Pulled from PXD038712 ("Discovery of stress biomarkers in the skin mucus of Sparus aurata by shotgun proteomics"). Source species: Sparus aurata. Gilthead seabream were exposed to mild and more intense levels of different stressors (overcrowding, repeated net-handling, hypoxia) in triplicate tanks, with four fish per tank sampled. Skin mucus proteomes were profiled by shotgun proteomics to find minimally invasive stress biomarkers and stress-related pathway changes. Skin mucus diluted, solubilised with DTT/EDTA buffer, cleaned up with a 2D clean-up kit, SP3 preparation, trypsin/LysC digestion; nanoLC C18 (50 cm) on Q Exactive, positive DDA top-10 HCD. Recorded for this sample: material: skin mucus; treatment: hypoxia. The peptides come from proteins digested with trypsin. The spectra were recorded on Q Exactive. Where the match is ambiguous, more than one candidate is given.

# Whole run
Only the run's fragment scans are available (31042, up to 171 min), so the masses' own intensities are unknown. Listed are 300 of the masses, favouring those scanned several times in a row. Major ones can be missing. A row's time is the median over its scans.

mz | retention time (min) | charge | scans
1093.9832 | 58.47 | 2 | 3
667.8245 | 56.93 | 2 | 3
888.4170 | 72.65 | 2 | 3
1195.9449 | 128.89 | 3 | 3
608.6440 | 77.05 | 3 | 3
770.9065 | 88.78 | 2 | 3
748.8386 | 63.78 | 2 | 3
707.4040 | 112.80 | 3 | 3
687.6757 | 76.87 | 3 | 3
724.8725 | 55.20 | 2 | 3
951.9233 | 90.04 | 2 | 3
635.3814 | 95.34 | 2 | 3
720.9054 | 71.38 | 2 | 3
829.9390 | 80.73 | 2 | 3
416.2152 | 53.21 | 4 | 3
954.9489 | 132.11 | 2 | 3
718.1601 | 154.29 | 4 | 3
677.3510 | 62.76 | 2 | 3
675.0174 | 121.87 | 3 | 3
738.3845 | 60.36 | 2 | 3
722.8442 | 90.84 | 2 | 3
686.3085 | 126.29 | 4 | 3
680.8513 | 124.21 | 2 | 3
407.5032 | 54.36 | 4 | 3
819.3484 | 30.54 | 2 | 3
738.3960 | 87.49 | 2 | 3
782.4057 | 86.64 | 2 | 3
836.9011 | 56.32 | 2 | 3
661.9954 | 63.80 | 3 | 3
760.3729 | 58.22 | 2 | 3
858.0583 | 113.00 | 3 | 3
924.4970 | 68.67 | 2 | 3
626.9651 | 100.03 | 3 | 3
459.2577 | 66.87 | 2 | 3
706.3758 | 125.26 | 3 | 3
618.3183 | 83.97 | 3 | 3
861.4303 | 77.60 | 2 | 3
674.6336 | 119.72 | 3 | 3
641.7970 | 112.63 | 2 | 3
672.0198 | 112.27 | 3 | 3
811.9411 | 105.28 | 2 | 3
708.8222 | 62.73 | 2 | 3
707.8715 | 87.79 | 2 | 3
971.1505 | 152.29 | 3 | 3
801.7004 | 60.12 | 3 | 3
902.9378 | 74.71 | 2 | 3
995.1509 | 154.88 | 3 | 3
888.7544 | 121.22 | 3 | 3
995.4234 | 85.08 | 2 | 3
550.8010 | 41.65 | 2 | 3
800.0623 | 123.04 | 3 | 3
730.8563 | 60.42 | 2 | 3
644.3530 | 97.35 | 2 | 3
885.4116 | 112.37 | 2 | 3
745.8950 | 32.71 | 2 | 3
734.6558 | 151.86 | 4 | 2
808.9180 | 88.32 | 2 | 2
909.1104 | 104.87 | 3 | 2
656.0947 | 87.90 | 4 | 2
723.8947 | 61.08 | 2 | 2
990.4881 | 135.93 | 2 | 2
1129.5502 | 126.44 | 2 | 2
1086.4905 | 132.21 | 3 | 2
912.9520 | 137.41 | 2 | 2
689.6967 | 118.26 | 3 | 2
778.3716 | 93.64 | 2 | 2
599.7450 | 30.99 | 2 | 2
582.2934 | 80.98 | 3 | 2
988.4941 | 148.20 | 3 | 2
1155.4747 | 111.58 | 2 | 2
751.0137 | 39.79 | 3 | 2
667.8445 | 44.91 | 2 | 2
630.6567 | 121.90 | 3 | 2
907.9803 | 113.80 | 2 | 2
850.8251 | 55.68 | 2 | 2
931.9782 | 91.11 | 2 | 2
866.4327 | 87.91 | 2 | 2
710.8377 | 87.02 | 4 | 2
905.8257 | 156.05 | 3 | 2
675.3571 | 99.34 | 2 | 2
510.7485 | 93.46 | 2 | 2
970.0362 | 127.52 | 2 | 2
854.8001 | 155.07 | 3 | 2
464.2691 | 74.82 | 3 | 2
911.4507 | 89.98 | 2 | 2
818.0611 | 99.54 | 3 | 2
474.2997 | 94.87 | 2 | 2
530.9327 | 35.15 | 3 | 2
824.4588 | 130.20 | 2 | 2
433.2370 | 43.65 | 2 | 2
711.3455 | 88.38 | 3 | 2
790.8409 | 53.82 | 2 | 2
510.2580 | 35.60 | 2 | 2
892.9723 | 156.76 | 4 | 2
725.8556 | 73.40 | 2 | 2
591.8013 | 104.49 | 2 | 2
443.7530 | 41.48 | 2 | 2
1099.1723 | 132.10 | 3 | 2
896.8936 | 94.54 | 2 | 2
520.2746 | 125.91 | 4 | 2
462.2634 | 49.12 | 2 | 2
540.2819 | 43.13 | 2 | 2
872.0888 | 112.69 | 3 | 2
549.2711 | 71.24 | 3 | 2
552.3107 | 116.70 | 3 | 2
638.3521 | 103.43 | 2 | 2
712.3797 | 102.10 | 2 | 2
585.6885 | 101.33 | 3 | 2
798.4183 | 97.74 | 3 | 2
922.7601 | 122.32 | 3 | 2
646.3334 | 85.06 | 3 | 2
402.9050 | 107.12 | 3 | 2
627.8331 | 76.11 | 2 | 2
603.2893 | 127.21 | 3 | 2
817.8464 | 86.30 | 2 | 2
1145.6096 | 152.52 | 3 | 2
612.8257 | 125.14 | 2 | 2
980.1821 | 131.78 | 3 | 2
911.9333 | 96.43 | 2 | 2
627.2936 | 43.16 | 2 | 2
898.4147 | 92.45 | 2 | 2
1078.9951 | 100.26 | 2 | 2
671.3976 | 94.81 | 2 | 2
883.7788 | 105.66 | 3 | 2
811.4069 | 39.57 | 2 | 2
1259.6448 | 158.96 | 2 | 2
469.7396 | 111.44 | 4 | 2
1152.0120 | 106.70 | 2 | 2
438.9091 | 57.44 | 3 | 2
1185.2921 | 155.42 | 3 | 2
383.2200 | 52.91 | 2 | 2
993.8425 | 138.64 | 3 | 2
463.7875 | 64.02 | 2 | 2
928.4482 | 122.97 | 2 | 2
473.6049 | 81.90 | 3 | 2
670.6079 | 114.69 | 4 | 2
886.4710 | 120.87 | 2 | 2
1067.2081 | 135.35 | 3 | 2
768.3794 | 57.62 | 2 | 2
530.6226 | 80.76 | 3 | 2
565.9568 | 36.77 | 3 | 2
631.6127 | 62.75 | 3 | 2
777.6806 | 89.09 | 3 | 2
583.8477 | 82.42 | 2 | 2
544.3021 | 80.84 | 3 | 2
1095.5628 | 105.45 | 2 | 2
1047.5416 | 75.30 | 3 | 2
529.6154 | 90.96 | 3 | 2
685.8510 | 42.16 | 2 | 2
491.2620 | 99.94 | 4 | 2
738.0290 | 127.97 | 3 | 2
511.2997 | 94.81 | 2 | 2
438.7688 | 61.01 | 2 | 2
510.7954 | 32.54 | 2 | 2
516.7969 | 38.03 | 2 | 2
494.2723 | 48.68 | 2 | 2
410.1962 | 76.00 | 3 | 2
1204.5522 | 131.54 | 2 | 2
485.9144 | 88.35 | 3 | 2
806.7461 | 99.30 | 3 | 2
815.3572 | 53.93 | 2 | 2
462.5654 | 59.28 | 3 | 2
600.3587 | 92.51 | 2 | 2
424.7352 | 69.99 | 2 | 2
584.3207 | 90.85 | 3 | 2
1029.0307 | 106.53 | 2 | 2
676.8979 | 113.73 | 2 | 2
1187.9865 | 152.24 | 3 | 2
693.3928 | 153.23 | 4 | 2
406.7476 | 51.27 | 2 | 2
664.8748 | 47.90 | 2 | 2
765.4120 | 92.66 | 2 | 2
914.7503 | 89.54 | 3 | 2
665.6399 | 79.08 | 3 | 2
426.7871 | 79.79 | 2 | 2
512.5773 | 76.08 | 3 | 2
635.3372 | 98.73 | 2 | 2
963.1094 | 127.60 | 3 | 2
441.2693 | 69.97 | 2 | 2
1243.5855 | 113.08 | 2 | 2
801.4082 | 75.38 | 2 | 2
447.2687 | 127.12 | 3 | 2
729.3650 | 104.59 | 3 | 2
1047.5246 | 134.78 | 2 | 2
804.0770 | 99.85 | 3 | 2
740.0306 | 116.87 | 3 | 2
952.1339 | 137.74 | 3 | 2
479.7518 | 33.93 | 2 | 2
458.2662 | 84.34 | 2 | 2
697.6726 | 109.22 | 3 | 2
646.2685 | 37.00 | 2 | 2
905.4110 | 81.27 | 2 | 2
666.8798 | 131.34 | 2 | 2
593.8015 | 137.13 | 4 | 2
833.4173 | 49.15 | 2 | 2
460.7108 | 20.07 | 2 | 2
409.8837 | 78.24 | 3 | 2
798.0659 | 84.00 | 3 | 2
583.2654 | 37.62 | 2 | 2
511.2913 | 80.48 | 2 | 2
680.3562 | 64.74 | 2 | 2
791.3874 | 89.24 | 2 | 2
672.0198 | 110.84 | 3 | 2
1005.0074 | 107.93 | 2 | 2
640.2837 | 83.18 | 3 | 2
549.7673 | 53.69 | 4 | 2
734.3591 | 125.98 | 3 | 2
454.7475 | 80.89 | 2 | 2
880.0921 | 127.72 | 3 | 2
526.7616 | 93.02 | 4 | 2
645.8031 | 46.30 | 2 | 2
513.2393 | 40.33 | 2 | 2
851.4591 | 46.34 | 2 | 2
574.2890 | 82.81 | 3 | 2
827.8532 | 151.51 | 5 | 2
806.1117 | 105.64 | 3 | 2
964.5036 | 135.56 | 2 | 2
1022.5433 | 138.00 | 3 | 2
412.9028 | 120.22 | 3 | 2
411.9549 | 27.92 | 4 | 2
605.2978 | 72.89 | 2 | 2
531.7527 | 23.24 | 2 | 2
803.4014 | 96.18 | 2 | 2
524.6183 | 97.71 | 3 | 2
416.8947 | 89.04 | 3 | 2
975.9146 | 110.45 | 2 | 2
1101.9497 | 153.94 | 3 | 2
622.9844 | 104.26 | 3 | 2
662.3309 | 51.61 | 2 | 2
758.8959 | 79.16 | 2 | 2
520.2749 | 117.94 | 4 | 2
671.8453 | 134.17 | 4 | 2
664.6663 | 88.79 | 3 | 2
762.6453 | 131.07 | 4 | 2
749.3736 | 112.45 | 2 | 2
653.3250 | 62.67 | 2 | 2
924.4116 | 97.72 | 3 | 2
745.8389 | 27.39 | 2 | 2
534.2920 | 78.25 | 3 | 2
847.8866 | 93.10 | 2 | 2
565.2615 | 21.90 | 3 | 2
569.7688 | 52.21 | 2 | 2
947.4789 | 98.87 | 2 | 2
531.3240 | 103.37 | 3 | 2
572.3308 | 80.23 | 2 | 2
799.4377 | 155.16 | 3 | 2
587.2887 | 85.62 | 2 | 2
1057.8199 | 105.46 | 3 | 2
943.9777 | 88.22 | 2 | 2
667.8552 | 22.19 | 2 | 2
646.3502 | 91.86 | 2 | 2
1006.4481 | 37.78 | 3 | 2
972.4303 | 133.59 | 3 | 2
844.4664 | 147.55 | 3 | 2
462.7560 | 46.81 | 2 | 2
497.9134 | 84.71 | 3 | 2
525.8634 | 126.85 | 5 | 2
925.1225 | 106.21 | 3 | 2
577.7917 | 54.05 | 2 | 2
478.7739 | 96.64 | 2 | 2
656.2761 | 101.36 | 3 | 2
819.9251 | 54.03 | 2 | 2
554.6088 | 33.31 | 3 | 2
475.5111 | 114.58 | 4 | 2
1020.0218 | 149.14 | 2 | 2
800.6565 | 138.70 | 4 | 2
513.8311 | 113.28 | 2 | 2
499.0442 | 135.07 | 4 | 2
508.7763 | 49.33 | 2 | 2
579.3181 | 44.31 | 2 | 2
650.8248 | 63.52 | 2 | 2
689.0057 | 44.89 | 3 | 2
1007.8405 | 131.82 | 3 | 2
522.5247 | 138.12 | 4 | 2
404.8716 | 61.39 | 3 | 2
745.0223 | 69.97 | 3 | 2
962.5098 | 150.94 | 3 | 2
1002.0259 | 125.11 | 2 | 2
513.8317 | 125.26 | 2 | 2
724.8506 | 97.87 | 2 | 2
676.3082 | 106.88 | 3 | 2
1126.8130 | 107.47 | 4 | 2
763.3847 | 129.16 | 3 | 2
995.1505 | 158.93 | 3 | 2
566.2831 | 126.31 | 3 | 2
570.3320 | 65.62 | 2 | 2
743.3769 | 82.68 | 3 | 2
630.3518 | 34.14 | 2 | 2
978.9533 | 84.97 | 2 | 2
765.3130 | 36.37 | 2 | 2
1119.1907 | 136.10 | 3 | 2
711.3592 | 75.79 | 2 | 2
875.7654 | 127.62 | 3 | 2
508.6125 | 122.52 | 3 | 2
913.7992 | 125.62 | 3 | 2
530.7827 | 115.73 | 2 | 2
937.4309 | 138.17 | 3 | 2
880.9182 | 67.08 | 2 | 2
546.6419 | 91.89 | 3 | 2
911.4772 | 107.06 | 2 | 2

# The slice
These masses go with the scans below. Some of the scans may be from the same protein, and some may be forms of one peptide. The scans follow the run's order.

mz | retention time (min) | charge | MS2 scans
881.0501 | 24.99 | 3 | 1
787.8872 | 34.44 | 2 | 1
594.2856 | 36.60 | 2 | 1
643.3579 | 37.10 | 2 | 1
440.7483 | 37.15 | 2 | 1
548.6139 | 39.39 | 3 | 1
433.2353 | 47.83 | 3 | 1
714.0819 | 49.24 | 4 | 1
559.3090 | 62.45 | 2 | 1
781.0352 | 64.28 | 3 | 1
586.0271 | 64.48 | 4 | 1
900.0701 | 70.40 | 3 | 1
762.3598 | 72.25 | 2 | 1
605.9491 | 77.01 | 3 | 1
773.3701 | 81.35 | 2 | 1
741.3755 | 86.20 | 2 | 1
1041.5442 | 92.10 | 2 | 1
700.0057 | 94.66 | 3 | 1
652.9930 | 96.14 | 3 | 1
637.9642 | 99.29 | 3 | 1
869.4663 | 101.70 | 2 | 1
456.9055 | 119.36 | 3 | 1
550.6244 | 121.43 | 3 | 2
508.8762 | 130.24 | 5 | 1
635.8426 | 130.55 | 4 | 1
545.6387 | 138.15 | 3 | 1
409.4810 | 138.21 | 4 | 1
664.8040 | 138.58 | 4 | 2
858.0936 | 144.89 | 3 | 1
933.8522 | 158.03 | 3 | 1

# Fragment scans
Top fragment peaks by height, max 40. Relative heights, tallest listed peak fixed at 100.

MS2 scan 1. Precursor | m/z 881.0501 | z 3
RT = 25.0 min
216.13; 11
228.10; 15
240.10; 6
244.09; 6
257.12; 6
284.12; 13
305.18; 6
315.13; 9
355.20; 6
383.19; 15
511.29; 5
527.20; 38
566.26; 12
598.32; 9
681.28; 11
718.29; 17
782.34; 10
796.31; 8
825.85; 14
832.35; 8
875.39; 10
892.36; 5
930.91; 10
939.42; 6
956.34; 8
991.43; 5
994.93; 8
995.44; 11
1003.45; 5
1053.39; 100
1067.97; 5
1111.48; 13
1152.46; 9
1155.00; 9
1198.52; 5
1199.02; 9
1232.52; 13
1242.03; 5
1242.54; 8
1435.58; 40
Assigned peaks: y_3 +GTK 305.18, y_5 +C[+57.0215]T 566.26, y_6 +D 681.28, y_7 +D 796.31, y_8 +C[+57.0215] 956.34, y_9 +P 1053.39, y_9²⁺ 527.20, y_10 +V 1152.46, y_13 +PGE 1435.58, y_13²⁺ 718.29, y_14²⁺ +K 782.34, y_15²⁺ +S 825.85, y_16²⁺ +V 875.39, y_17²⁺ +Q 939.42, y_18²⁺ +Q 1003.45, y_19²⁺ +E 1067.97, y_20²⁺ +S 1111.48, y_21²⁺ +S 1155.00, y_22²⁺ +S 1198.52, y_23²⁺ +S 1242.03, b_9 892.36, b_10 +V 991.43, y_17-NH3²⁺ 930.91, y_18-NH3²⁺ 994.93, b_3-H2O 228.10, b_4-H2O 315.13, int SK 216.13, int QQ 257.12, int PGE 284.12, int PGEV 383.19, y_18-NH3²⁺ 13C 995.44, y_22²⁺ 13C 1199.02, y_23²⁺ 13C 1242.54
Likeliest peptide: ASSSSSEQQVSKPGEVPC[+57.0215]DDC[+57.0215]TGTK [0.99]
Protein: E3 ubiquitin-protein ligase TRIM39-like (LOC115586077, A0A671UEK1)

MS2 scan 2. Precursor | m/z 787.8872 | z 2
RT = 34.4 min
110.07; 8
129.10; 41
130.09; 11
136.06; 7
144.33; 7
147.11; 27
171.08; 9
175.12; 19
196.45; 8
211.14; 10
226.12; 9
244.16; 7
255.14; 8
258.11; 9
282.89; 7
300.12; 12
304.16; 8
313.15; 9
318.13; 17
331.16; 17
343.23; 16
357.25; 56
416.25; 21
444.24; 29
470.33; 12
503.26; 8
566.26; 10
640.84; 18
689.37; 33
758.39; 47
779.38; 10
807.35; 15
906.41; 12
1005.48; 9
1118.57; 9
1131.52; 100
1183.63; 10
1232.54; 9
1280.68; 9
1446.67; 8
Assigned peaks: y_1 +K 147.11, y_3 +PV 343.23, y_4 +C[+57.0215] 503.26, y_7 +C[+57.0215]GS 807.35, y_8 +V 906.41, y_10 +PQ 1131.52, y_10²⁺ 566.26, y_13 +SDI 1446.67, b_3 +KSD 331.16, b_4 +I 444.24, b_11 1232.54, y_1-H2O 129.10, y_1-NH3 130.09, b_3-H2O 313.15, a_4 416.25, precursor-NH3²⁺ 779.38, int IP 211.14, int PQ 226.12
Likeliest peptide: KSDIPQVC[+57.0215]GSC[+57.0215]PVK [0.99]
Protein: Si:ch211-210b2.2 (LOC115569421, A0A671THX7)

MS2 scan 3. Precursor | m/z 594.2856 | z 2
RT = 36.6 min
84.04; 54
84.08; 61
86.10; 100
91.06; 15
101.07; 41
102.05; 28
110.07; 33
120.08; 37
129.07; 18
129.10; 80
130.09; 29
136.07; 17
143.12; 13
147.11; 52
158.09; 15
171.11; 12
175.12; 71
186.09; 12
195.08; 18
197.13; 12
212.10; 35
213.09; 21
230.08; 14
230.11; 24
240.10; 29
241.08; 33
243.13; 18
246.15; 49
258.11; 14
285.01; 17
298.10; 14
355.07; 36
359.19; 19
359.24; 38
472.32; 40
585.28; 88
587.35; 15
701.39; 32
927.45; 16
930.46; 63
Assigned peaks: y_1 +R 175.12, y_2 +A 246.15, y_3 +L 359.24, y_4 +L 472.32, y_5 +D 587.35, y_6 +N 701.39, y_9 +GGD 930.46, b_2 +QE 258.11, y_1-NH3 158.09, b_2-H2O 240.10, b_2-NH3 241.08, b_3-NH3 298.10, a_1 101.07, a_2 230.11, precursor-H2O²⁺ 585.28, int DN 230.08, E-H2O immonium 84.04, L/I immonium 86.10, E immonium 102.05
Likeliest peptide: QEGGDNDLLAR [0.99]
Protein: Adenylosuccinate lyase (ADSL, A0A671WJR6)

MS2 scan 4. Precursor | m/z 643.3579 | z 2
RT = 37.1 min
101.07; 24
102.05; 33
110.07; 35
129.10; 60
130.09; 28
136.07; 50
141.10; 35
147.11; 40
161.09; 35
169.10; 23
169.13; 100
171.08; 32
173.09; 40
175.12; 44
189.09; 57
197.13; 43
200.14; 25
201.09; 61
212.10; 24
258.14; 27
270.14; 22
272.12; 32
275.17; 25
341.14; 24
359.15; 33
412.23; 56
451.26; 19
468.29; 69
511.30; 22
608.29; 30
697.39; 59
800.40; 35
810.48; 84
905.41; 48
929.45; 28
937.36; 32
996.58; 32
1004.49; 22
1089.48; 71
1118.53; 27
Assigned peaks: y_1 +K 147.11, y_2 +Q 275.17, y_3 +H 412.23, y_4 +V 511.30, y_6 +SV 697.39, y_7 +L 810.48, y_9 +SV 996.58, b_2 +TS 189.09, y_1-H2O 129.10, y_1-NH3 130.09, y_2-NH3 258.14, b_2-H2O 171.08, b_3-H2O 272.12, b_4-H2O 359.15, a_2 161.09, Q immonium 101.07, H immonium 110.07
Likeliest peptide: TSTSVLSVVHQK [0.99]
Protein: Protein FAM111A-like (LOC115589220, A0A671UJ99)

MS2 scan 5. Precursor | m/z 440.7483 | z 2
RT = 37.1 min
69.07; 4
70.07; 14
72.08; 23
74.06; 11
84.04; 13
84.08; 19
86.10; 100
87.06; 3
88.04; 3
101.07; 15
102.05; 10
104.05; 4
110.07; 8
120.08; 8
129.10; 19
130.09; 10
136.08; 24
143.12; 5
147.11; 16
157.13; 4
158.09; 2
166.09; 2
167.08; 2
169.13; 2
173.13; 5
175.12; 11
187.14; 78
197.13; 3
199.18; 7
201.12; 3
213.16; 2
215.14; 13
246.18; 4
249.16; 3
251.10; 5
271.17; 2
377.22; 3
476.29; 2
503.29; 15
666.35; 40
Assigned peaks: y_1 +R 175.12, y_4 +SQI 503.29, y_5 +Y 666.35, b_2 +TL 215.14, y_1-NH3 158.09, y_2-NH3 271.17, b_2-H2O 197.13, a_1 74.06, a_2 187.14, int YS 251.10, Q-NH3 immonium 84.04, L/I immonium 86.10, Q immonium 101.07, Y immonium 136.08
Likeliest peptide: TLYSQIR [0.90]
Protein: COP9 signalosome complex subunit 1 (GPS1, A0A671VGP9)

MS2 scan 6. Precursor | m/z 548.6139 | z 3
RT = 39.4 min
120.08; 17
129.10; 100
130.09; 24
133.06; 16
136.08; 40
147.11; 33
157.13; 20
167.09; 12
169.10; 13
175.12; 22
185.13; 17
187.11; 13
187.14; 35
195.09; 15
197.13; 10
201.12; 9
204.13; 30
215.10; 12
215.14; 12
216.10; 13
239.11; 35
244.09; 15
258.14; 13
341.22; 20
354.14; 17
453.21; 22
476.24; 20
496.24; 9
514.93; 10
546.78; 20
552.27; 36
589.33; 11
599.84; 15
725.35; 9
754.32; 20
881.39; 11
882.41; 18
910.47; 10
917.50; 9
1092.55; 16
Assigned peaks: y_1 +K 147.11, y_2 +G 204.13, y_3²⁺ +E 167.09, y_4 +Y 496.24, y_6 +EE 754.32, y_7 +K 882.41, y_9 +PL 1092.55, y_9²⁺ 546.78, y_13³⁺ 514.93, b_2 +TH 239.11, b_3 +D 354.14, b_4 +V 453.21, b_5 +V 552.27, y_1-H2O 129.10, y_1-NH3 130.09, y_2-NH3 187.11, int VP 197.13, int DV 215.10, int KE 258.14, Y immonium 136.08
Likeliest peptide: THDVVPLKEEYEGK [0.99]
Protein: E3 ubiquitin-protein ligase TRIM39-like (LOC115586077, A0A671UEK1)

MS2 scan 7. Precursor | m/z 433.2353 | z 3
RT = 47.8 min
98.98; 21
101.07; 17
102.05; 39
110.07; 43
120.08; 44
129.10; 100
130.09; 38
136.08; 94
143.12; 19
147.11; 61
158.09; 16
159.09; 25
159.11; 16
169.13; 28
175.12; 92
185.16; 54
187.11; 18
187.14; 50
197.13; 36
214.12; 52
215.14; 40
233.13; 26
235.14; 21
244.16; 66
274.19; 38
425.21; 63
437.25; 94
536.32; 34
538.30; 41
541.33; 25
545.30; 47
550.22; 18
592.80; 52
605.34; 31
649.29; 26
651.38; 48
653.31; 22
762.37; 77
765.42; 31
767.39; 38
Assigned peaks: y_1 +R 175.12, y_2 +V 274.19, y_3 +Y 437.25, y_4 +V 536.32, y_9²⁺ 592.80, b_6 762.37, y_1-NH3 158.09, a_2 185.16, int RDYD 550.22, Y immonium 136.08
Likeliest peptide: IVRDYDVYVR [0.99]
Protein: choline-phosphate cytidylyltransferase (PCYT1A, A0A671Z400)

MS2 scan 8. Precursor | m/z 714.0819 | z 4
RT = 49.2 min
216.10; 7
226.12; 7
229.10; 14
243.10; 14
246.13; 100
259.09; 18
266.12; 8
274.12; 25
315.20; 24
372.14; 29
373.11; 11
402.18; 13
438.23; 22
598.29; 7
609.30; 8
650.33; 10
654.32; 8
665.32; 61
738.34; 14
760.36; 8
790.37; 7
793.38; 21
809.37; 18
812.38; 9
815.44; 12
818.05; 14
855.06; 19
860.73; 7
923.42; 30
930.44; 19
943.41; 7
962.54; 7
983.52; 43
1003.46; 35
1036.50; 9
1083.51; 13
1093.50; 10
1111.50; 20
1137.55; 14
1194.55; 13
Assigned peaks: y_5 665.32, y_6 +Q 793.38, y_7 +H 930.44, y_8 +Y 1093.50, y_9 +T 1194.55, y_10²⁺ +L 654.32, y_16²⁺ 1003.46, y_21³⁺ 818.05, y_22³⁺ +Q 860.73, b_2 +C[+57.0215]L 274.12, b_3 +Q 402.18, y_12-H2O²⁺ 760.36, a_2 246.13, int QS 216.10, int QP 226.12, int HQ 266.12
Likeliest peptide: C[+57.0215]LQSSSGKPDQQTELTYHQPYTER [0.90]
Protein: Inositol polyphosphate-1-phosphatase (INPP1, A0A671U2H8)

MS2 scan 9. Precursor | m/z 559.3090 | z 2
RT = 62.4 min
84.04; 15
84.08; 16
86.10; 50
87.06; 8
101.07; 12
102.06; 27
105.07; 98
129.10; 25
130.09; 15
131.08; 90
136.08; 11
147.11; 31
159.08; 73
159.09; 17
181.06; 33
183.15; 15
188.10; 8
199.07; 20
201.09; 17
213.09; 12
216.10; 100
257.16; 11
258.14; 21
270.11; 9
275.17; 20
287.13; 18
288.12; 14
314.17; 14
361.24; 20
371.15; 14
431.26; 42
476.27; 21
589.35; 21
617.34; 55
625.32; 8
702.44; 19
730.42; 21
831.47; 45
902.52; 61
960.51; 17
Assigned peaks: y_1 +K 147.11, y_3 +TI 361.24, y_4 +D 476.27, y_5 +I 589.35, y_6 +L 702.44, y_7 +E 831.47, y_8 +A 902.52, b_2 +SQ 216.10, b_3 +A 287.13, y_1-H2O 129.10, y_1-NH3 130.09, b_2-NH3 199.07, b_3-NH3 270.11, b_6-NH3 625.32, a_2 188.10, int AEL 314.17, E-H2O immonium 84.04, K-NH3 immonium 84.08, L/I immonium 86.10, Q immonium 101.07, E immonium 102.06
Likeliest peptide: SQAELIDTIK [0.99]
Protein: E3 ubiquitin-protein ligase TRIM39-like (LOC115586077, A0A671UEK1)
Probable co-eluting peptide: SAETLWGVQK, 2+, precursor 559.80. Ions: b_2 159.08, y_2 275.17, b_3 288.12, y_4 431.26, y_5 617.34, y_6 730.42, y_8 960.51

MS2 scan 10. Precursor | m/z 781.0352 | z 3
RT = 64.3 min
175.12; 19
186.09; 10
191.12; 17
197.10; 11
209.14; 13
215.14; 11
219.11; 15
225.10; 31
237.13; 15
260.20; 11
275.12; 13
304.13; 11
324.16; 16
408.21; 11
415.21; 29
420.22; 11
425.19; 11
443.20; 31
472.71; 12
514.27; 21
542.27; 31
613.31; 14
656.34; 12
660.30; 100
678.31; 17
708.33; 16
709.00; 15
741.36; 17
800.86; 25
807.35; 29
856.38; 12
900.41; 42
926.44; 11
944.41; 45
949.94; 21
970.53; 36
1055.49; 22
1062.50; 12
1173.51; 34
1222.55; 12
Assigned peaks: y_2 +LK 260.20, y_3 +C[+57.0215] 420.22, y_5 +EE 678.31, y_6 +E 807.35, y_7 +H 944.41, y_7²⁺ 472.71, y_9 +TQ 1173.51, y_11²⁺ +EL 708.33, y_13²⁺ +GQ 800.86, y_15²⁺ +AQ 900.41, y_16²⁺ +V 949.94, b_2 +FA 219.11, b_4 +SH 443.20, b_5 +V 542.27, b_6 +A 613.31, b_7 +Q 741.36, b_9 +GQ 926.44, b_10 +E 1055.49, y_5-H2O 660.30, y_14-NH3²⁺ 856.38, b_4-H2O 425.19, a_2 191.12, a_4 415.21, a_5 514.27, int QG 186.09, int SH-CO 197.10, int HV-CO 209.14, int LT 215.14, int SH 225.10, int HV 237.13, int SHV 324.16
Likeliest peptide: FASHVAQGQELTQHEEEC[+57.0215]LK [0.99]
Protein: Si:ch211-210b2.2 (LOC115569421, A0A671THX7)

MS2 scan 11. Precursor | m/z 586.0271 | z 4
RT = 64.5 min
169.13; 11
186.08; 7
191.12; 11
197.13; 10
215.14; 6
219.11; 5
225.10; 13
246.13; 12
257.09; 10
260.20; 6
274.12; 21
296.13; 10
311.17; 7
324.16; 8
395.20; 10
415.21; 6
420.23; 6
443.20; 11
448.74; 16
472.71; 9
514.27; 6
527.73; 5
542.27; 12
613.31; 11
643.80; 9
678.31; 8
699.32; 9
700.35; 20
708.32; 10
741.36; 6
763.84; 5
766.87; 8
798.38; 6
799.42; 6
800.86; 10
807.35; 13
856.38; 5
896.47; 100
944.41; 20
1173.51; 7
Same neutral mass as scan 10, in a different charge state and at about the same time. Shared peaks include that scan's y_3, y_5, y_6, y_7, y_7²⁺, y_9, y_11²⁺ and y_13²⁺.
Assigned peaks: y_2 +LK 260.20, y_3 +C[+57.0215] 420.23, y_5 +EE 678.31, y_6 +E 807.35, y_7 +H 944.41, y_7²⁺ 472.71, y_9 +TQ 1173.51, y_10²⁺ +L 643.80, y_11²⁺ +E 708.32, y_13²⁺ +GQ 800.86, b_2 +FA 219.11, b_4 +SH 443.20, b_5 +V 542.27, b_6 +A 613.31, b_7 +Q 741.36, b_8 +G 798.38, y_8-H2O²⁺ 527.73, y_11-H2O²⁺ 699.32, y_12-NH3²⁺ 763.84, y_14-NH3²⁺ 856.38, a_2 191.12, a_4 415.21, a_5 514.27, int ASH 296.13, int SHV 324.16, int ASHV 395.20
Likeliest peptide: FASHVAQGQELTQHEEEC[+57.0215]LK [0.99]
Protein: Si:ch211-210b2.2 (LOC115569421, A0A671THX7)

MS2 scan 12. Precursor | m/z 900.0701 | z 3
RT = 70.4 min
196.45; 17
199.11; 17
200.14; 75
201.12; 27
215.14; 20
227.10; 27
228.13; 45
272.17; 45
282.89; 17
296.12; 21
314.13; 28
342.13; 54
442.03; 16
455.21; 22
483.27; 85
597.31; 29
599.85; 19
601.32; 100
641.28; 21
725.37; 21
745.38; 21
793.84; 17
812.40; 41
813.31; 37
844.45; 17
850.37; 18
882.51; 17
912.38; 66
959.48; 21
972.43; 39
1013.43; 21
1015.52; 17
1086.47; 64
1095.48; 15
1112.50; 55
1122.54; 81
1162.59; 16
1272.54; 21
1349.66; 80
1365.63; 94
Assigned peaks: y_2 +PR 272.17, y_4 +PN 483.27, y_5 +N 597.31, y_6 +Q 725.37, y_7 +S 812.40, y_8 +C[+57.0215] 972.43, y_9 +N 1086.47, y_10 +W 1272.54, b_2 +SI 201.12, b_9 1013.43, b_10 +V 1112.50, int PES-H2O 296.12, int PES 314.13
Likeliest peptide: SIPANHYDDVPESWNC[+57.0215]SQNPNPR with an M+1 precursor [0.99]
Protein: Zgc:152774 (zgc:152774, A0A671W0X2)

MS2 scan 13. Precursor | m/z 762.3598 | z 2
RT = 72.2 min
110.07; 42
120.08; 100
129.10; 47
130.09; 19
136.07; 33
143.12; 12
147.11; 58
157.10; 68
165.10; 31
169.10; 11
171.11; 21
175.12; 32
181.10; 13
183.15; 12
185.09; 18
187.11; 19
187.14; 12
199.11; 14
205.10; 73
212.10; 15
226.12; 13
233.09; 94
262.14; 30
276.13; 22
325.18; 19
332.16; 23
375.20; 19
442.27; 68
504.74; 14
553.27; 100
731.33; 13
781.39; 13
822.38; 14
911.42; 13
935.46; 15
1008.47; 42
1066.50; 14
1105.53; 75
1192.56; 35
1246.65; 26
Assigned peaks: y_1 +K 147.11, y_3 +PM 375.20, y_8 911.42, y_9 +P 1008.47, y_9²⁺ 504.74, y_10 +P 1105.53, y_10²⁺ 553.27, y_11 +S 1192.56, b_2 +TM 233.09, b_3 +V 332.16, y_1-H2O 129.10, y_1-NH3 130.09, a_2 205.10, int SP-CO 157.10, int VS-H2O 169.10, int SP 185.09, int VS 187.11, int QP 226.12, F immonium 120.08
Likeliest peptide: TMVSPPSSFSQPMK [0.90]
Protein: Zyxin (zyx, A0A671WFN3)

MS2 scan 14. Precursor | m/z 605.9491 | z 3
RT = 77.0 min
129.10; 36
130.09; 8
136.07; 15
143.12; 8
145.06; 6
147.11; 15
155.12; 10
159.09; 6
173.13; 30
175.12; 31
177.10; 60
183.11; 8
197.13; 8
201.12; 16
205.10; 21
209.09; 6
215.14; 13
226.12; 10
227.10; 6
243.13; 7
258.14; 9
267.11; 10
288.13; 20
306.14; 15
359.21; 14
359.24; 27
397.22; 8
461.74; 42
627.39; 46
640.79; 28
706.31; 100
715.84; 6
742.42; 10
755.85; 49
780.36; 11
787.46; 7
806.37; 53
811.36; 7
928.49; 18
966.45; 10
Assigned peaks: y_1 +R 175.12, y_3 +AI 359.24, y_6²⁺ +RYD 397.22, y_7²⁺ +E 461.74, y_10²⁺ +NED 640.79, y_11²⁺ +M 706.31, y_12²⁺ +V 755.85, y_13²⁺ +T 806.37, b_2 +GF 205.10, b_3 +T 306.14, b_3-H2O 288.13, a_2 177.10, int TV-CO 173.13, int TV-H2O 183.11, int TV 201.12, Y immonium 136.07
Likeliest peptide: GFTVMNEDERYDAIR [0.99]
Protein: choline-phosphate cytidylyltransferase (PCYT1A, A0A671Z400)

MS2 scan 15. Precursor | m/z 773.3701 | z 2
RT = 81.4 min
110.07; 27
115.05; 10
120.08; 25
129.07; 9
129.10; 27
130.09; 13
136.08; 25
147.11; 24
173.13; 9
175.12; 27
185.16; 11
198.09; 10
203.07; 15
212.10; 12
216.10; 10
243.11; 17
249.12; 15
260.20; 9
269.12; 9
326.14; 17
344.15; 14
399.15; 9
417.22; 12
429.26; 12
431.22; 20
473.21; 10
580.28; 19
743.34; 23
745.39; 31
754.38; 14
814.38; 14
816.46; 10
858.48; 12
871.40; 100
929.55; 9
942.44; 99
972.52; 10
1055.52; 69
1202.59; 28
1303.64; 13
Assigned peaks: y_1 +R 175.12, y_4 +GQG 417.22, y_5 +Y 580.28, y_6 +Y 743.34, y_7 +A 814.38, y_8 +G 871.40, y_9 +A 942.44, y_10 +L 1055.52, y_11 +F 1202.59, y_12 +T 1303.64, b_2 +GG 115.05, b_3 +Q 243.11, b_4 +T 344.15, b_4-H2O 326.14, b_5-H2O 473.21, int AG 129.07, int TF 249.12, F immonium 120.08, Y immonium 136.08
Likeliest peptide: GGQTFLAGAYYGQGR [0.90]
Protein: Si:ch211-210b2.2 (LOC115569421, A0A671THX7)

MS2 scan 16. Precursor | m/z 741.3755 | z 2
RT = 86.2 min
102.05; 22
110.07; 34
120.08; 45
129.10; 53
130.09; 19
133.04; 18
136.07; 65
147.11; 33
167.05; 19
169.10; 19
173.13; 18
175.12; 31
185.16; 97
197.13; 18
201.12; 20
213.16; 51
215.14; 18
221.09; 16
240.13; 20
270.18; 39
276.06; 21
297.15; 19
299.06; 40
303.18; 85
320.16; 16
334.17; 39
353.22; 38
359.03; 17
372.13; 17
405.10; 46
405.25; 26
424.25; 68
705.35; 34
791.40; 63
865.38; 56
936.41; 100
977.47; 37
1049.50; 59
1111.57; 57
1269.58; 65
Assigned peaks: y_1 +R 175.12, y_2 +Q 303.18, y_6 705.35, y_7 +C[+57.0215] 865.38, y_8 +A 936.41, y_9 +L 1049.50, y_11 +GY 1269.58, b_2 +LV 213.16, b_3 +G 270.18, a_2 185.16, int SL-CO 173.13, int SL 201.12, int GY 221.09, int VGY 320.16, int GYL 334.17, C(cam) immonium 133.04, Y immonium 136.07
Likeliest peptide: LVGYLAC[+57.0215]SLSDQR [0.99]
Protein: S100 calcium binding protein U (s100u, A0A671UU33)

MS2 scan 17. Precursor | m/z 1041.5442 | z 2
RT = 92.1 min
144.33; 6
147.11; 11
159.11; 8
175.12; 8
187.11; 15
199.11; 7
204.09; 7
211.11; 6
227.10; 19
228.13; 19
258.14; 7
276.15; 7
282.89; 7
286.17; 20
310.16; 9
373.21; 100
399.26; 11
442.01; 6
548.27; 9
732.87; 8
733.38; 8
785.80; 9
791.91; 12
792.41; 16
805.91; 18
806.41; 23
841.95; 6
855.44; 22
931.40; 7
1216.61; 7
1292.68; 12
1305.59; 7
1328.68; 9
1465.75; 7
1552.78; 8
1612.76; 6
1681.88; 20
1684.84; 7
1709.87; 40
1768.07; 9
Assigned peaks: y_1 +K 147.11, y_2 +E 276.15, y_3 +P 373.21, y_12 1328.68, y_13 +H 1465.75, y_14 +S 1552.78, b_2 +SV 187.11, b_3 +V 286.17, b_4 +L 399.26, b_12 1292.68, b_15²⁺ +GNF 805.91, b_16 +V 1709.87, b_16²⁺ 855.44, y_2-H2O 258.14, a_2 159.11, a_16 1681.88, int PE-CO 199.11, int PE 227.10, b_15²⁺ 13C 806.41
Likeliest peptide: SVVLMSHLGRPDGNFVPEK [0.99]
Protein: Phosphoglycerate kinase (PGK2, A0A671UGW5)

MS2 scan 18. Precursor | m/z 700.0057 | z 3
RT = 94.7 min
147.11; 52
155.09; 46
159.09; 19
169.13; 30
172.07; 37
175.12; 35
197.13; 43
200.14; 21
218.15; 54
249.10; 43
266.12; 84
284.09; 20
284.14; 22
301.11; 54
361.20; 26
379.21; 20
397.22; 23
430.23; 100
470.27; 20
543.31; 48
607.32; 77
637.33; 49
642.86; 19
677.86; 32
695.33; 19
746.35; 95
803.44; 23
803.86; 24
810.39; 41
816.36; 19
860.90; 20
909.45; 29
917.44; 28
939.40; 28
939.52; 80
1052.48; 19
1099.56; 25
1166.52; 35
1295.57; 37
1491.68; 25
Assigned peaks: y_1 +K 147.11, y_5 695.33, y_7 +ED 939.40, y_8 +L 1052.48, y_9 +N 1166.52, y_10 +E 1295.57, y_12 +PV 1491.68, y_12²⁺ 746.35, y_13²⁺ +D 803.86, b_2 +HQ 266.12, b_3 +L 379.21, b_5 +ID 607.32, b_7 +PV 803.44, b_2-NH3 249.10, b_3-H2O 361.20
Likeliest peptide: HQLIDPVENLEDRMC[+57.0215]TK [0.99]
Protein: E3 ubiquitin-protein ligase TRIM39-like (LOC115586077, A0A671UEK1)

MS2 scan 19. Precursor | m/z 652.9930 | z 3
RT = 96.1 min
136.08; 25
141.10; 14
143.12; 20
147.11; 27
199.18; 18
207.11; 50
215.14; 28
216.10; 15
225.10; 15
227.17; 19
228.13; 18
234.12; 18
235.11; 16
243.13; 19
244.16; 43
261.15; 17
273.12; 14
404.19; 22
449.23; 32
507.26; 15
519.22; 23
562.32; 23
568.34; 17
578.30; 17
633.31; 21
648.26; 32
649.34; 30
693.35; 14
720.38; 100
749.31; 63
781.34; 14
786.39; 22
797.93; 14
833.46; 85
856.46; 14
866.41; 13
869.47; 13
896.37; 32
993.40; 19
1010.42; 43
Assigned peaks: y_1 +K 147.11, y_2 +P 244.16, y_3 +C[+57.0215] 404.19, y_4 +D 519.22, y_5 +E 648.26, y_6 +T 749.31, y_7 +F 896.37, y_8 +N 1010.42, b_2 +VQ 228.13, b_5 +AHA 507.26, b_6 +A 578.30, b_7 +A 649.34, b_8 +A 720.38, b_9 +L 833.46, y_8-NH3 993.40, int LI-CO 199.18, int LI 227.17
Likeliest peptide: VQAHAAAALINFTEDC[+57.0215]PK with an M+1 precursor [0.90]
Protein: Karyopherin (importin) beta 3 (IPO5, A0A671UIE3)

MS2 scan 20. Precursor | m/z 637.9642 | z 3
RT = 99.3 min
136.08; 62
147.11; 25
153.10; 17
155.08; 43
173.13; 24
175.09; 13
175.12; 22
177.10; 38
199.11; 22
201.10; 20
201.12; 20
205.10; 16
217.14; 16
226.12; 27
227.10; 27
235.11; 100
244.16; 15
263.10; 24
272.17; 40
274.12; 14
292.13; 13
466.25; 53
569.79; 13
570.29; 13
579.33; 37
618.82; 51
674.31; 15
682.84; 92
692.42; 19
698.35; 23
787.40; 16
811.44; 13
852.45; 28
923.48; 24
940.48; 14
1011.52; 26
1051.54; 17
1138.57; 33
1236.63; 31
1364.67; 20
Assigned peaks: y_1 +R 175.12, y_2 +P 272.17, y_4 +GH 466.25, y_5 +I 579.33, y_6 +L 692.42, y_7 +C[+57.0215] 852.45, y_8 +A 923.48, y_10 +GA 1051.54, y_11 +S 1138.57, y_11²⁺ 569.79, y_13 +PE 1364.67, y_13²⁺ 682.84, b_2 +DF 263.10, a_2 235.11, a_3 292.13, int GP 155.08, int PE-CO 199.11, int PE 227.10, y_11²⁺ 13C 570.29
Likeliest peptide: DFGPMPESGAAC[+57.0215]LIGHPR [0.99]
Protein: Protein FAM111A-like (LOC115589220, A0A671UJ99)
Probable co-eluting peptide: GFSLDGVPQAEISGEHLR, 3+, precursor 637.99. Ions: b_2 205.10, y_6 698.35, y_7 811.44, y_8 940.48, y_9 1011.52, y_11 1236.63

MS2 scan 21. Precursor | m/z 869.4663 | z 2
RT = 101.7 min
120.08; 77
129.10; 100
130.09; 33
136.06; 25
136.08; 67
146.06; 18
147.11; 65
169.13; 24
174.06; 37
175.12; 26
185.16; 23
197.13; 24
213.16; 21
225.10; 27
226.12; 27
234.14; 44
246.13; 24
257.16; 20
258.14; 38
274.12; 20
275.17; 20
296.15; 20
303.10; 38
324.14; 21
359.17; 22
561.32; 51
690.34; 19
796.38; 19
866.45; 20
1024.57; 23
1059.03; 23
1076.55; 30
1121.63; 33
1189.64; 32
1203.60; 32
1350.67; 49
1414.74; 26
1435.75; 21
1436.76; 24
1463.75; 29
Assigned peaks: y_1 +K 147.11, y_2 +Q 275.17, b_2 +LV 213.16, b_11 1203.60, b_12 +F 1350.67, b_13 +L 1463.75, y_1-H2O 129.10, y_1-NH3 130.09, y_2-H2O 257.16, y_2-NH3 258.14, a_2 185.16, a_13 1435.75, F immonium 120.08, Y immonium 136.08, a_13 13C 1436.76
Likeliest peptide: LVADAVRDEYAFLQK [0.90]
Protein: Dynamin-1-like protein (DNM1L, A0A671VDK2)

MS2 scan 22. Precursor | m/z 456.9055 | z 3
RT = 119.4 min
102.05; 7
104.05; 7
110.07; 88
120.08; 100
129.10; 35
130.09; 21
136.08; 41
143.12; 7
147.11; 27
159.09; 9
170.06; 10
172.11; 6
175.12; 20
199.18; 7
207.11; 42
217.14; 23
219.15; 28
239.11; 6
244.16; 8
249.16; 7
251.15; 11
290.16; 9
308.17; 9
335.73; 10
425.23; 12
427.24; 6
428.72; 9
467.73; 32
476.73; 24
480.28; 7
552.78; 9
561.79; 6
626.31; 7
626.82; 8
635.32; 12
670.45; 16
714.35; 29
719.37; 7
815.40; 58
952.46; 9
Assigned peaks: y_1 +R 175.12, y_6 714.35, y_7 +T 815.40, y_8 +H 952.46, y_8²⁺ 476.73, y_10²⁺ +GL 561.79, y_11²⁺ +F 635.32, y_8-H2O²⁺ 467.73, y_10-H2O²⁺ 552.78, y_11-H2O²⁺ 626.31, a_2 219.15, int HT 239.11, int LH 251.15, int GLH 308.17, H immonium 110.07, F immonium 120.08, Y immonium 136.08, y_11-H2O²⁺ 13C 626.82
Likeliest peptide: VFGLHTGGYVYR [0.99]
Protein: Protein FAM111A-like (LOC115589220, A0A671UJ99)

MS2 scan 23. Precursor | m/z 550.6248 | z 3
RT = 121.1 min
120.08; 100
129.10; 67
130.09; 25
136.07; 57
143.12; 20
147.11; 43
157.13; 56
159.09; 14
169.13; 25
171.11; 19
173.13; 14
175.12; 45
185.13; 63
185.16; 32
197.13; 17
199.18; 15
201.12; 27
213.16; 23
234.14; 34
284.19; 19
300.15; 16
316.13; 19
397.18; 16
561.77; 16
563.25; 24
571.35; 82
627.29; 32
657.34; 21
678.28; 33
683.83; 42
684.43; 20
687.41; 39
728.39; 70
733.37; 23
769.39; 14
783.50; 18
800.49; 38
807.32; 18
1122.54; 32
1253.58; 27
Assigned peaks: y_1 +K 147.11, y_2 +S 234.14, y_9 1122.54, y_9²⁺ 561.77, y_10 +M 1253.58, y_10²⁺ 627.29, y_11²⁺ +L 683.83, y_12²⁺ +V 733.37, b_2 +IA 185.13, b_3 +V 284.19, y_1-H2O 129.10, y_1-NH3 130.09, a_2 157.13
Likeliest peptide: IAVLMTMIREEESK [0.90]
Protein: EH-domain containing 4 (ehd4, A0A671V8X3)

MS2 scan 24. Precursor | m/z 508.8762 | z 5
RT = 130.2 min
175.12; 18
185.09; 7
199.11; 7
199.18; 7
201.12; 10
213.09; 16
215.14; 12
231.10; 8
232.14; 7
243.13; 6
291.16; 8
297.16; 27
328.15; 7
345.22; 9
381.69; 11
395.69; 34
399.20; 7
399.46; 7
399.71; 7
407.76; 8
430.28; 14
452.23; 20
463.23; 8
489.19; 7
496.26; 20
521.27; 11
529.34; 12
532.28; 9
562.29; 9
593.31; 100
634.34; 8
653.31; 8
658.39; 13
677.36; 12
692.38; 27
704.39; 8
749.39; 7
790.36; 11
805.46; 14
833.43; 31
Assigned peaks: y_1 +R 175.12, y_3 +SH 399.20, y_4 +P 496.26, y_5 +P 593.31, y_5²⁺ 297.16, y_6 +V 692.38, y_7 +L 805.46, y_11²⁺ 634.34, y_13²⁺ +TE 749.39, y_14³⁺ +P 532.28, b_6 704.39, b_7 +E 833.43, int PS 185.09, int PT 199.11, int PD 213.09, int LE-CO 215.14, int TE 231.10, int LE 243.13, int PTE 328.15, int LPDH 463.23, int PDHLV 562.29, int PTELPD 653.31
Likeliest peptide: IKLEGYELPTELPDHLVPPSHR [0.99]
Protein: EH-domain containing 4 (ehd4, A0A671V8X3)

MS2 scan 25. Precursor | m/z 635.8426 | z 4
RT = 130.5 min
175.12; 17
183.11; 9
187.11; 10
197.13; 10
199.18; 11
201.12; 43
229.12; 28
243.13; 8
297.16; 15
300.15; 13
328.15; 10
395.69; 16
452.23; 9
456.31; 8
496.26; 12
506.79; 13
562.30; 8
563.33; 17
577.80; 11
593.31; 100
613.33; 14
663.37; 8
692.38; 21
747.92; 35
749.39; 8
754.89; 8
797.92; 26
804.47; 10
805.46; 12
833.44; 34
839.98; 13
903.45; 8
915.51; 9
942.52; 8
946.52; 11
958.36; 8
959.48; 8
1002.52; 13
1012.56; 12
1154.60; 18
Same neutral mass as scan 24, in a different charge state and at about the same time. The peaks in common include scan 24's b_7, y_1, y_4, y_5, y_5²⁺, y_6, y_7 and y_13²⁺.
Assigned peaks: y_1 +R 175.12, y_4 +PSH 496.26, y_5 +P 593.31, y_5²⁺ 297.16, y_6 +V 692.38, y_7 +L 805.46, y_8 +H 942.52, y_10 +PD 1154.60, y_10²⁺ 577.80, y_13²⁺ +TEL 749.39, y_14²⁺ +P 797.92, b_7 833.44, b_8 +L 946.52, int VP 197.13, int LE 243.13, int LEG 300.15, int PTE 328.15, int PDHLV 562.30
Likeliest peptide: IKLEGYELPTELPDHLVPPSHR [0.90]
Protein: EH-domain containing 4 (ehd4, A0A671V8X3)

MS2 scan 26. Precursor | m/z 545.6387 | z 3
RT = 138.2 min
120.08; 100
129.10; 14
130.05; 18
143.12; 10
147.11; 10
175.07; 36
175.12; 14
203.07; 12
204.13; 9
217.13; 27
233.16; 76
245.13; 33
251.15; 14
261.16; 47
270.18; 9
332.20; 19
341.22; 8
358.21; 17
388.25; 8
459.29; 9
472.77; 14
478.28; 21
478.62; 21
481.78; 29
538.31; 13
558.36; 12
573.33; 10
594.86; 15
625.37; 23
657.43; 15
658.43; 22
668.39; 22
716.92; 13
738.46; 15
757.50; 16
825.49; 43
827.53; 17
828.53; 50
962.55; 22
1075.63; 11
Assigned peaks: y_1 +R 175.12, y_5 625.37, y_6 +I 738.46, y_7 +S 825.49, y_8 +H 962.55, y_8²⁺ 481.78, y_9 +L 1075.63, y_9²⁺ 538.31, y_10²⁺ +I 594.86, y_11²⁺ +F 668.39, y_12²⁺ +P 716.92, y_12³⁺ 478.28, b_2 +DS 203.07, y_4-NH3²⁺ 261.16, y_8-H2O²⁺ 472.77, a_2 175.07, int PF-CO 217.13, int PF 245.13, int LH 251.15, int PFI 358.21, F immonium 120.08, y_12³⁺ 13C 478.62
Likeliest peptide: DSPFILHSISHLIR [0.99]
Protein: Protein FAM111A-like (LOC115589220, A0A671UJ99)
Probable co-eluting peptide: FLAVVVAALGK, 2+, precursor 544.35. Ions: y_1 147.11, y_2 204.13, b_3 332.20, y_4 388.25, y_5 459.29, y_6 558.36, y_7 657.43, y_9 827.53

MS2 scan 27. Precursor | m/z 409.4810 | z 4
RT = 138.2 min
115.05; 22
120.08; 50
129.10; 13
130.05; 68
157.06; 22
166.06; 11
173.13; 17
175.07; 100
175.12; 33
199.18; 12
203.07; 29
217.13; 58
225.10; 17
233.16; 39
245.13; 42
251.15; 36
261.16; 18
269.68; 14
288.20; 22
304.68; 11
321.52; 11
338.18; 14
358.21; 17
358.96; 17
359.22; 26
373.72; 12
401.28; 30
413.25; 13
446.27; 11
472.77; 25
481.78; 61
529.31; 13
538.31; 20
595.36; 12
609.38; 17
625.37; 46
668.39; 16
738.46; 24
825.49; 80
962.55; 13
The same neutral mass as scan 26, at another charge and at about the same time. The peaks in common include scan 26's y_1, y_5, y_6, y_7, y_8, y_8²⁺, y_9²⁺ and y_11²⁺.
Assigned peaks: y_1 +R 175.12, y_2 +I 288.20, y_3 +L 401.28, y_4²⁺ +H 269.68, y_5 +S 625.37, y_6 +I 738.46, y_7 +S 825.49, y_7²⁺ 413.25, y_8 +H 962.55, y_8²⁺ 481.78, y_8³⁺ 321.52, y_9²⁺ +L 538.31, y_9³⁺ 359.22, y_11²⁺ +FI 668.39, y_12⁴⁺ +P 358.96, b_2 +DS 203.07, y_4-NH3²⁺ 261.16, y_5-NH3²⁺ 304.68, y_8-H2O²⁺ 472.77, y_9-H2O²⁺ 529.31, a_2 175.07, int PF-CO 217.13, int HS 225.10, int PF 245.13, int LH 251.15, int LHS 338.18, int PFI 358.21, F immonium 120.08
Likeliest peptide: DSPFILHSISHLIR [0.99]
Protein: Protein FAM111A-like (LOC115589220, A0A671UJ99)

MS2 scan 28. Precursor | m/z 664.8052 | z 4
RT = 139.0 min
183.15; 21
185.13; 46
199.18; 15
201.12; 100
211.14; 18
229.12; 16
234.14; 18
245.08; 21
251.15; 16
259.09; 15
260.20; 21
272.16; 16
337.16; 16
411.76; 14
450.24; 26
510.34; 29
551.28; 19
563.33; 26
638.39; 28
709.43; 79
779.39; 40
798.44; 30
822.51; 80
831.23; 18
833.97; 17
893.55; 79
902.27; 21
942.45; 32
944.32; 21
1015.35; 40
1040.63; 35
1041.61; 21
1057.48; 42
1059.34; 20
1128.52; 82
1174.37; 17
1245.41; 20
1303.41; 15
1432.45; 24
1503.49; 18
Assigned peaks: y_2 +IK 260.20, y_4 +HL 510.34, y_5 +Q 638.39, y_6 +A 709.43, y_7 +L 822.51, y_7²⁺ 411.76, y_8 +A 893.55, b_2 +LA 185.13, b_9 1015.35, a_3 272.16, int AQH 337.16, int LAQH 450.24
Likeliest peptide: LADC[+57.0215]DHDGMLDDEEFALAQHLIK [0.90]
Protein: EH-domain containing 4 (ehd4, A0A671V8X3)

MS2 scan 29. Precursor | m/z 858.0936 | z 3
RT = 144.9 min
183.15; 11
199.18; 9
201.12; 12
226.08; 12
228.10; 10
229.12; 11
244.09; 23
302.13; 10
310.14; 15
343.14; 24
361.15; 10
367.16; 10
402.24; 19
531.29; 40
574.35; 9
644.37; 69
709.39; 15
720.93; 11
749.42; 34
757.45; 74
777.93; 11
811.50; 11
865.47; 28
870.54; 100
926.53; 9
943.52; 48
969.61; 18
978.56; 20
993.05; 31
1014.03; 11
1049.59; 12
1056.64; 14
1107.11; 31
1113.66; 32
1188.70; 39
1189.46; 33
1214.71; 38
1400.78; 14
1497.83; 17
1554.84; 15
Assigned peaks: y_3 +NLR 402.24, y_4 +E 531.29, y_5 +L 644.37, y_6 +L 757.45, y_7 +I 870.54, y_8 +V 969.61, y_9 +S 1056.64, y_10 +G 1113.66, y_11 +T 1214.71, int VE-CO 201.12, int EN-H2O 226.08, int VE 229.12, int EN 244.09
Likeliest peptide: C[+57.0215]VGSAVEAAC[+57.0215]ANPATGSVILLENLR [0.90]
Protein: Phosphoglycerate kinase (PGK2, A0A671UGW5)

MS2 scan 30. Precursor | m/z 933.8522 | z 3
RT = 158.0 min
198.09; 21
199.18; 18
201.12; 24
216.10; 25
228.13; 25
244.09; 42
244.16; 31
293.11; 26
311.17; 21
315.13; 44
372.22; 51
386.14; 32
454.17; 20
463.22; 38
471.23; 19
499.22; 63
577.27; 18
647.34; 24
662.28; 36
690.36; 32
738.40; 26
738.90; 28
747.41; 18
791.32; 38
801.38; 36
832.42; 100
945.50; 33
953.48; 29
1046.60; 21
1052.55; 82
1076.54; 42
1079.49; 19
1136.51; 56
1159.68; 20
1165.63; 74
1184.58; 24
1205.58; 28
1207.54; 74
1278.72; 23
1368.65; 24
Assigned peaks: y_2 +PK 244.16, y_9 1046.60, y_10 +I 1159.68, y_13²⁺ +STE 738.90, y_23²⁺ 1278.72, b_2 +NE 244.09, b_3 +A 315.13, a_2 216.10
Likeliest peptide: NEAIDVEVVQLISTEILPFANFIPK [0.90]
Protein: Protein MON2 homolog (MON2, A0A671Z071)

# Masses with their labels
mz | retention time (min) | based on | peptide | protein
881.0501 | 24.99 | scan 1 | ASSSSSEQQVSKPGEVPC[+57.0215]DDC[+57.0215]TGTK | E3 ubiquitin-protein ligase TRIM39-like (A0A671UEK1)
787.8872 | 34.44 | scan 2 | KSDIPQVC[+57.0215]GSC[+57.0215]PVK | Si:ch211-210b2.2 (A0A671THX7)
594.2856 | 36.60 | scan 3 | QEGGDNDLLAR | ADSL
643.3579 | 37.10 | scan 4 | TSTSVLSVVHQK | Protein FAM111A-like (A0A671UJ99)
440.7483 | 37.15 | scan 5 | TLYSQIR | GPS1
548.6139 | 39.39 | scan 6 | THDVVPLKEEYEGK | E3 ubiquitin-protein ligase TRIM39-like (A0A671UEK1)
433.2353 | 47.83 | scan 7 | IVRDYDVYVR | PCYT1A
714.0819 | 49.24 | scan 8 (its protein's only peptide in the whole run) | C[+57.0215]LQSSSGKPDQQTELTYHQPYTER | INPP1 (rests on one peptide)
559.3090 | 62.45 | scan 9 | SQAELIDTIK | E3 ubiquitin-protein ligase TRIM39-like (A0A671UEK1)
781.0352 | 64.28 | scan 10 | FASHVAQGQELTQHEEEC[+57.0215]LK | Si:ch211-210b2.2 (A0A671THX7)
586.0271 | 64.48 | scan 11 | FASHVAQGQELTQHEEEC[+57.0215]LK | Si:ch211-210b2.2 (A0A671THX7)
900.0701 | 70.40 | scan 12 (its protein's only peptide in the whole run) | SIPANHYDDVPESWNC[+57.0215]SQNPNPR with an M+1 precursor | Zgc:152774 (A0A671W0X2) (rests on one peptide)
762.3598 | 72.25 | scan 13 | TMVSPPSSFSQPMK | zyx
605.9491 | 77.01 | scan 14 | GFTVMNEDERYDAIR | PCYT1A
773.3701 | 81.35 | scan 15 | GGQTFLAGAYYGQGR | Si:ch211-210b2.2 (A0A671THX7)
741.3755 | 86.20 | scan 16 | LVGYLAC[+57.0215]SLSDQR | s100u
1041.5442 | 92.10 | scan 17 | SVVLMSHLGRPDGNFVPEK | PGK2
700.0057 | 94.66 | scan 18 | HQLIDPVENLEDRMC[+57.0215]TK | E3 ubiquitin-protein ligase TRIM39-like (A0A671UEK1)
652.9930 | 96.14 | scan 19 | VQAHAAAALINFTEDC[+57.0215]PK with an M+1 precursor | IPO5
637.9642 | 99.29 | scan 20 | DFGPMPESGAAC[+57.0215]LIGHPR | Protein FAM111A-like (A0A671UJ99)
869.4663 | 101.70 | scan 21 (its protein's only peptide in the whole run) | LVADAVRDEYAFLQK | DNM1L (rests on one peptide)
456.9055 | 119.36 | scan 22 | VFGLHTGGYVYR | Protein FAM111A-like (A0A671UJ99)
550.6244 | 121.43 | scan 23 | IAVLMTMIREEESK | ehd4
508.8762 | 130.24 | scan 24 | IKLEGYELPTELPDHLVPPSHR | ehd4
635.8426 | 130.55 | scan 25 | IKLEGYELPTELPDHLVPPSHR | ehd4
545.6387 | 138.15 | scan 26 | DSPFILHSISHLIR | Protein FAM111A-like (A0A671UJ99)
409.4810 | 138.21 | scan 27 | DSPFILHSISHLIR | Protein FAM111A-like (A0A671UJ99)
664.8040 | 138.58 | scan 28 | LADC[+57.0215]DHDGMLDDEEFALAQHLIK | ehd4
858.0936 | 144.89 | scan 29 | C[+57.0215]VGSAVEAAC[+57.0215]ANPATGSVILLENLR | PGK2
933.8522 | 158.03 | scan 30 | NEAIDVEVVQLISTEILPFANFIPK | MON2

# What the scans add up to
- Scans 1, 6, 9 and 18: 4 peptides of E3 ubiquitin-protein ligase TRIM39-like (LOC115586077, A0A671UEK1). These scans cover residues 85-109, 140-156, 183-196 and 253-262 of its 547 residues.
- Scans 2, 10, 11 and 15: 3 peptides of Si:ch211-210b2.2 (LOC115569421, A0A671THX7). These scans cover residues 260-274, 430-449 and 482-495 of its 918 residues.
- Scans 4, 20, 22, 26 and 27: 4 peptides of Protein FAM111A-like (LOC115589220, A0A671UJ99). These scans cover residues 230-241, 417-434, 464-477 and 517-528 of its 580 residues.
- Scans 7 and 14: 2 peptides of choline-phosphate cytidylyltransferase (PCYT1A, A0A671Z400). These scans cover residues 122-136 and 208-217 of its 370 residues.
- Scans 17 and 29: 2 peptides of Phosphoglycerate kinase (PGK2, A0A671UGW5). These scans cover residues 57-75 and 99-123 of its 418 residues.
- Scans 23, 24, 25 and 28: 3 peptides of EH-domain containing 4 (ehd4, A0A671V8X3). These scans cover residues 391-404 and 488-532 of its 546 residues.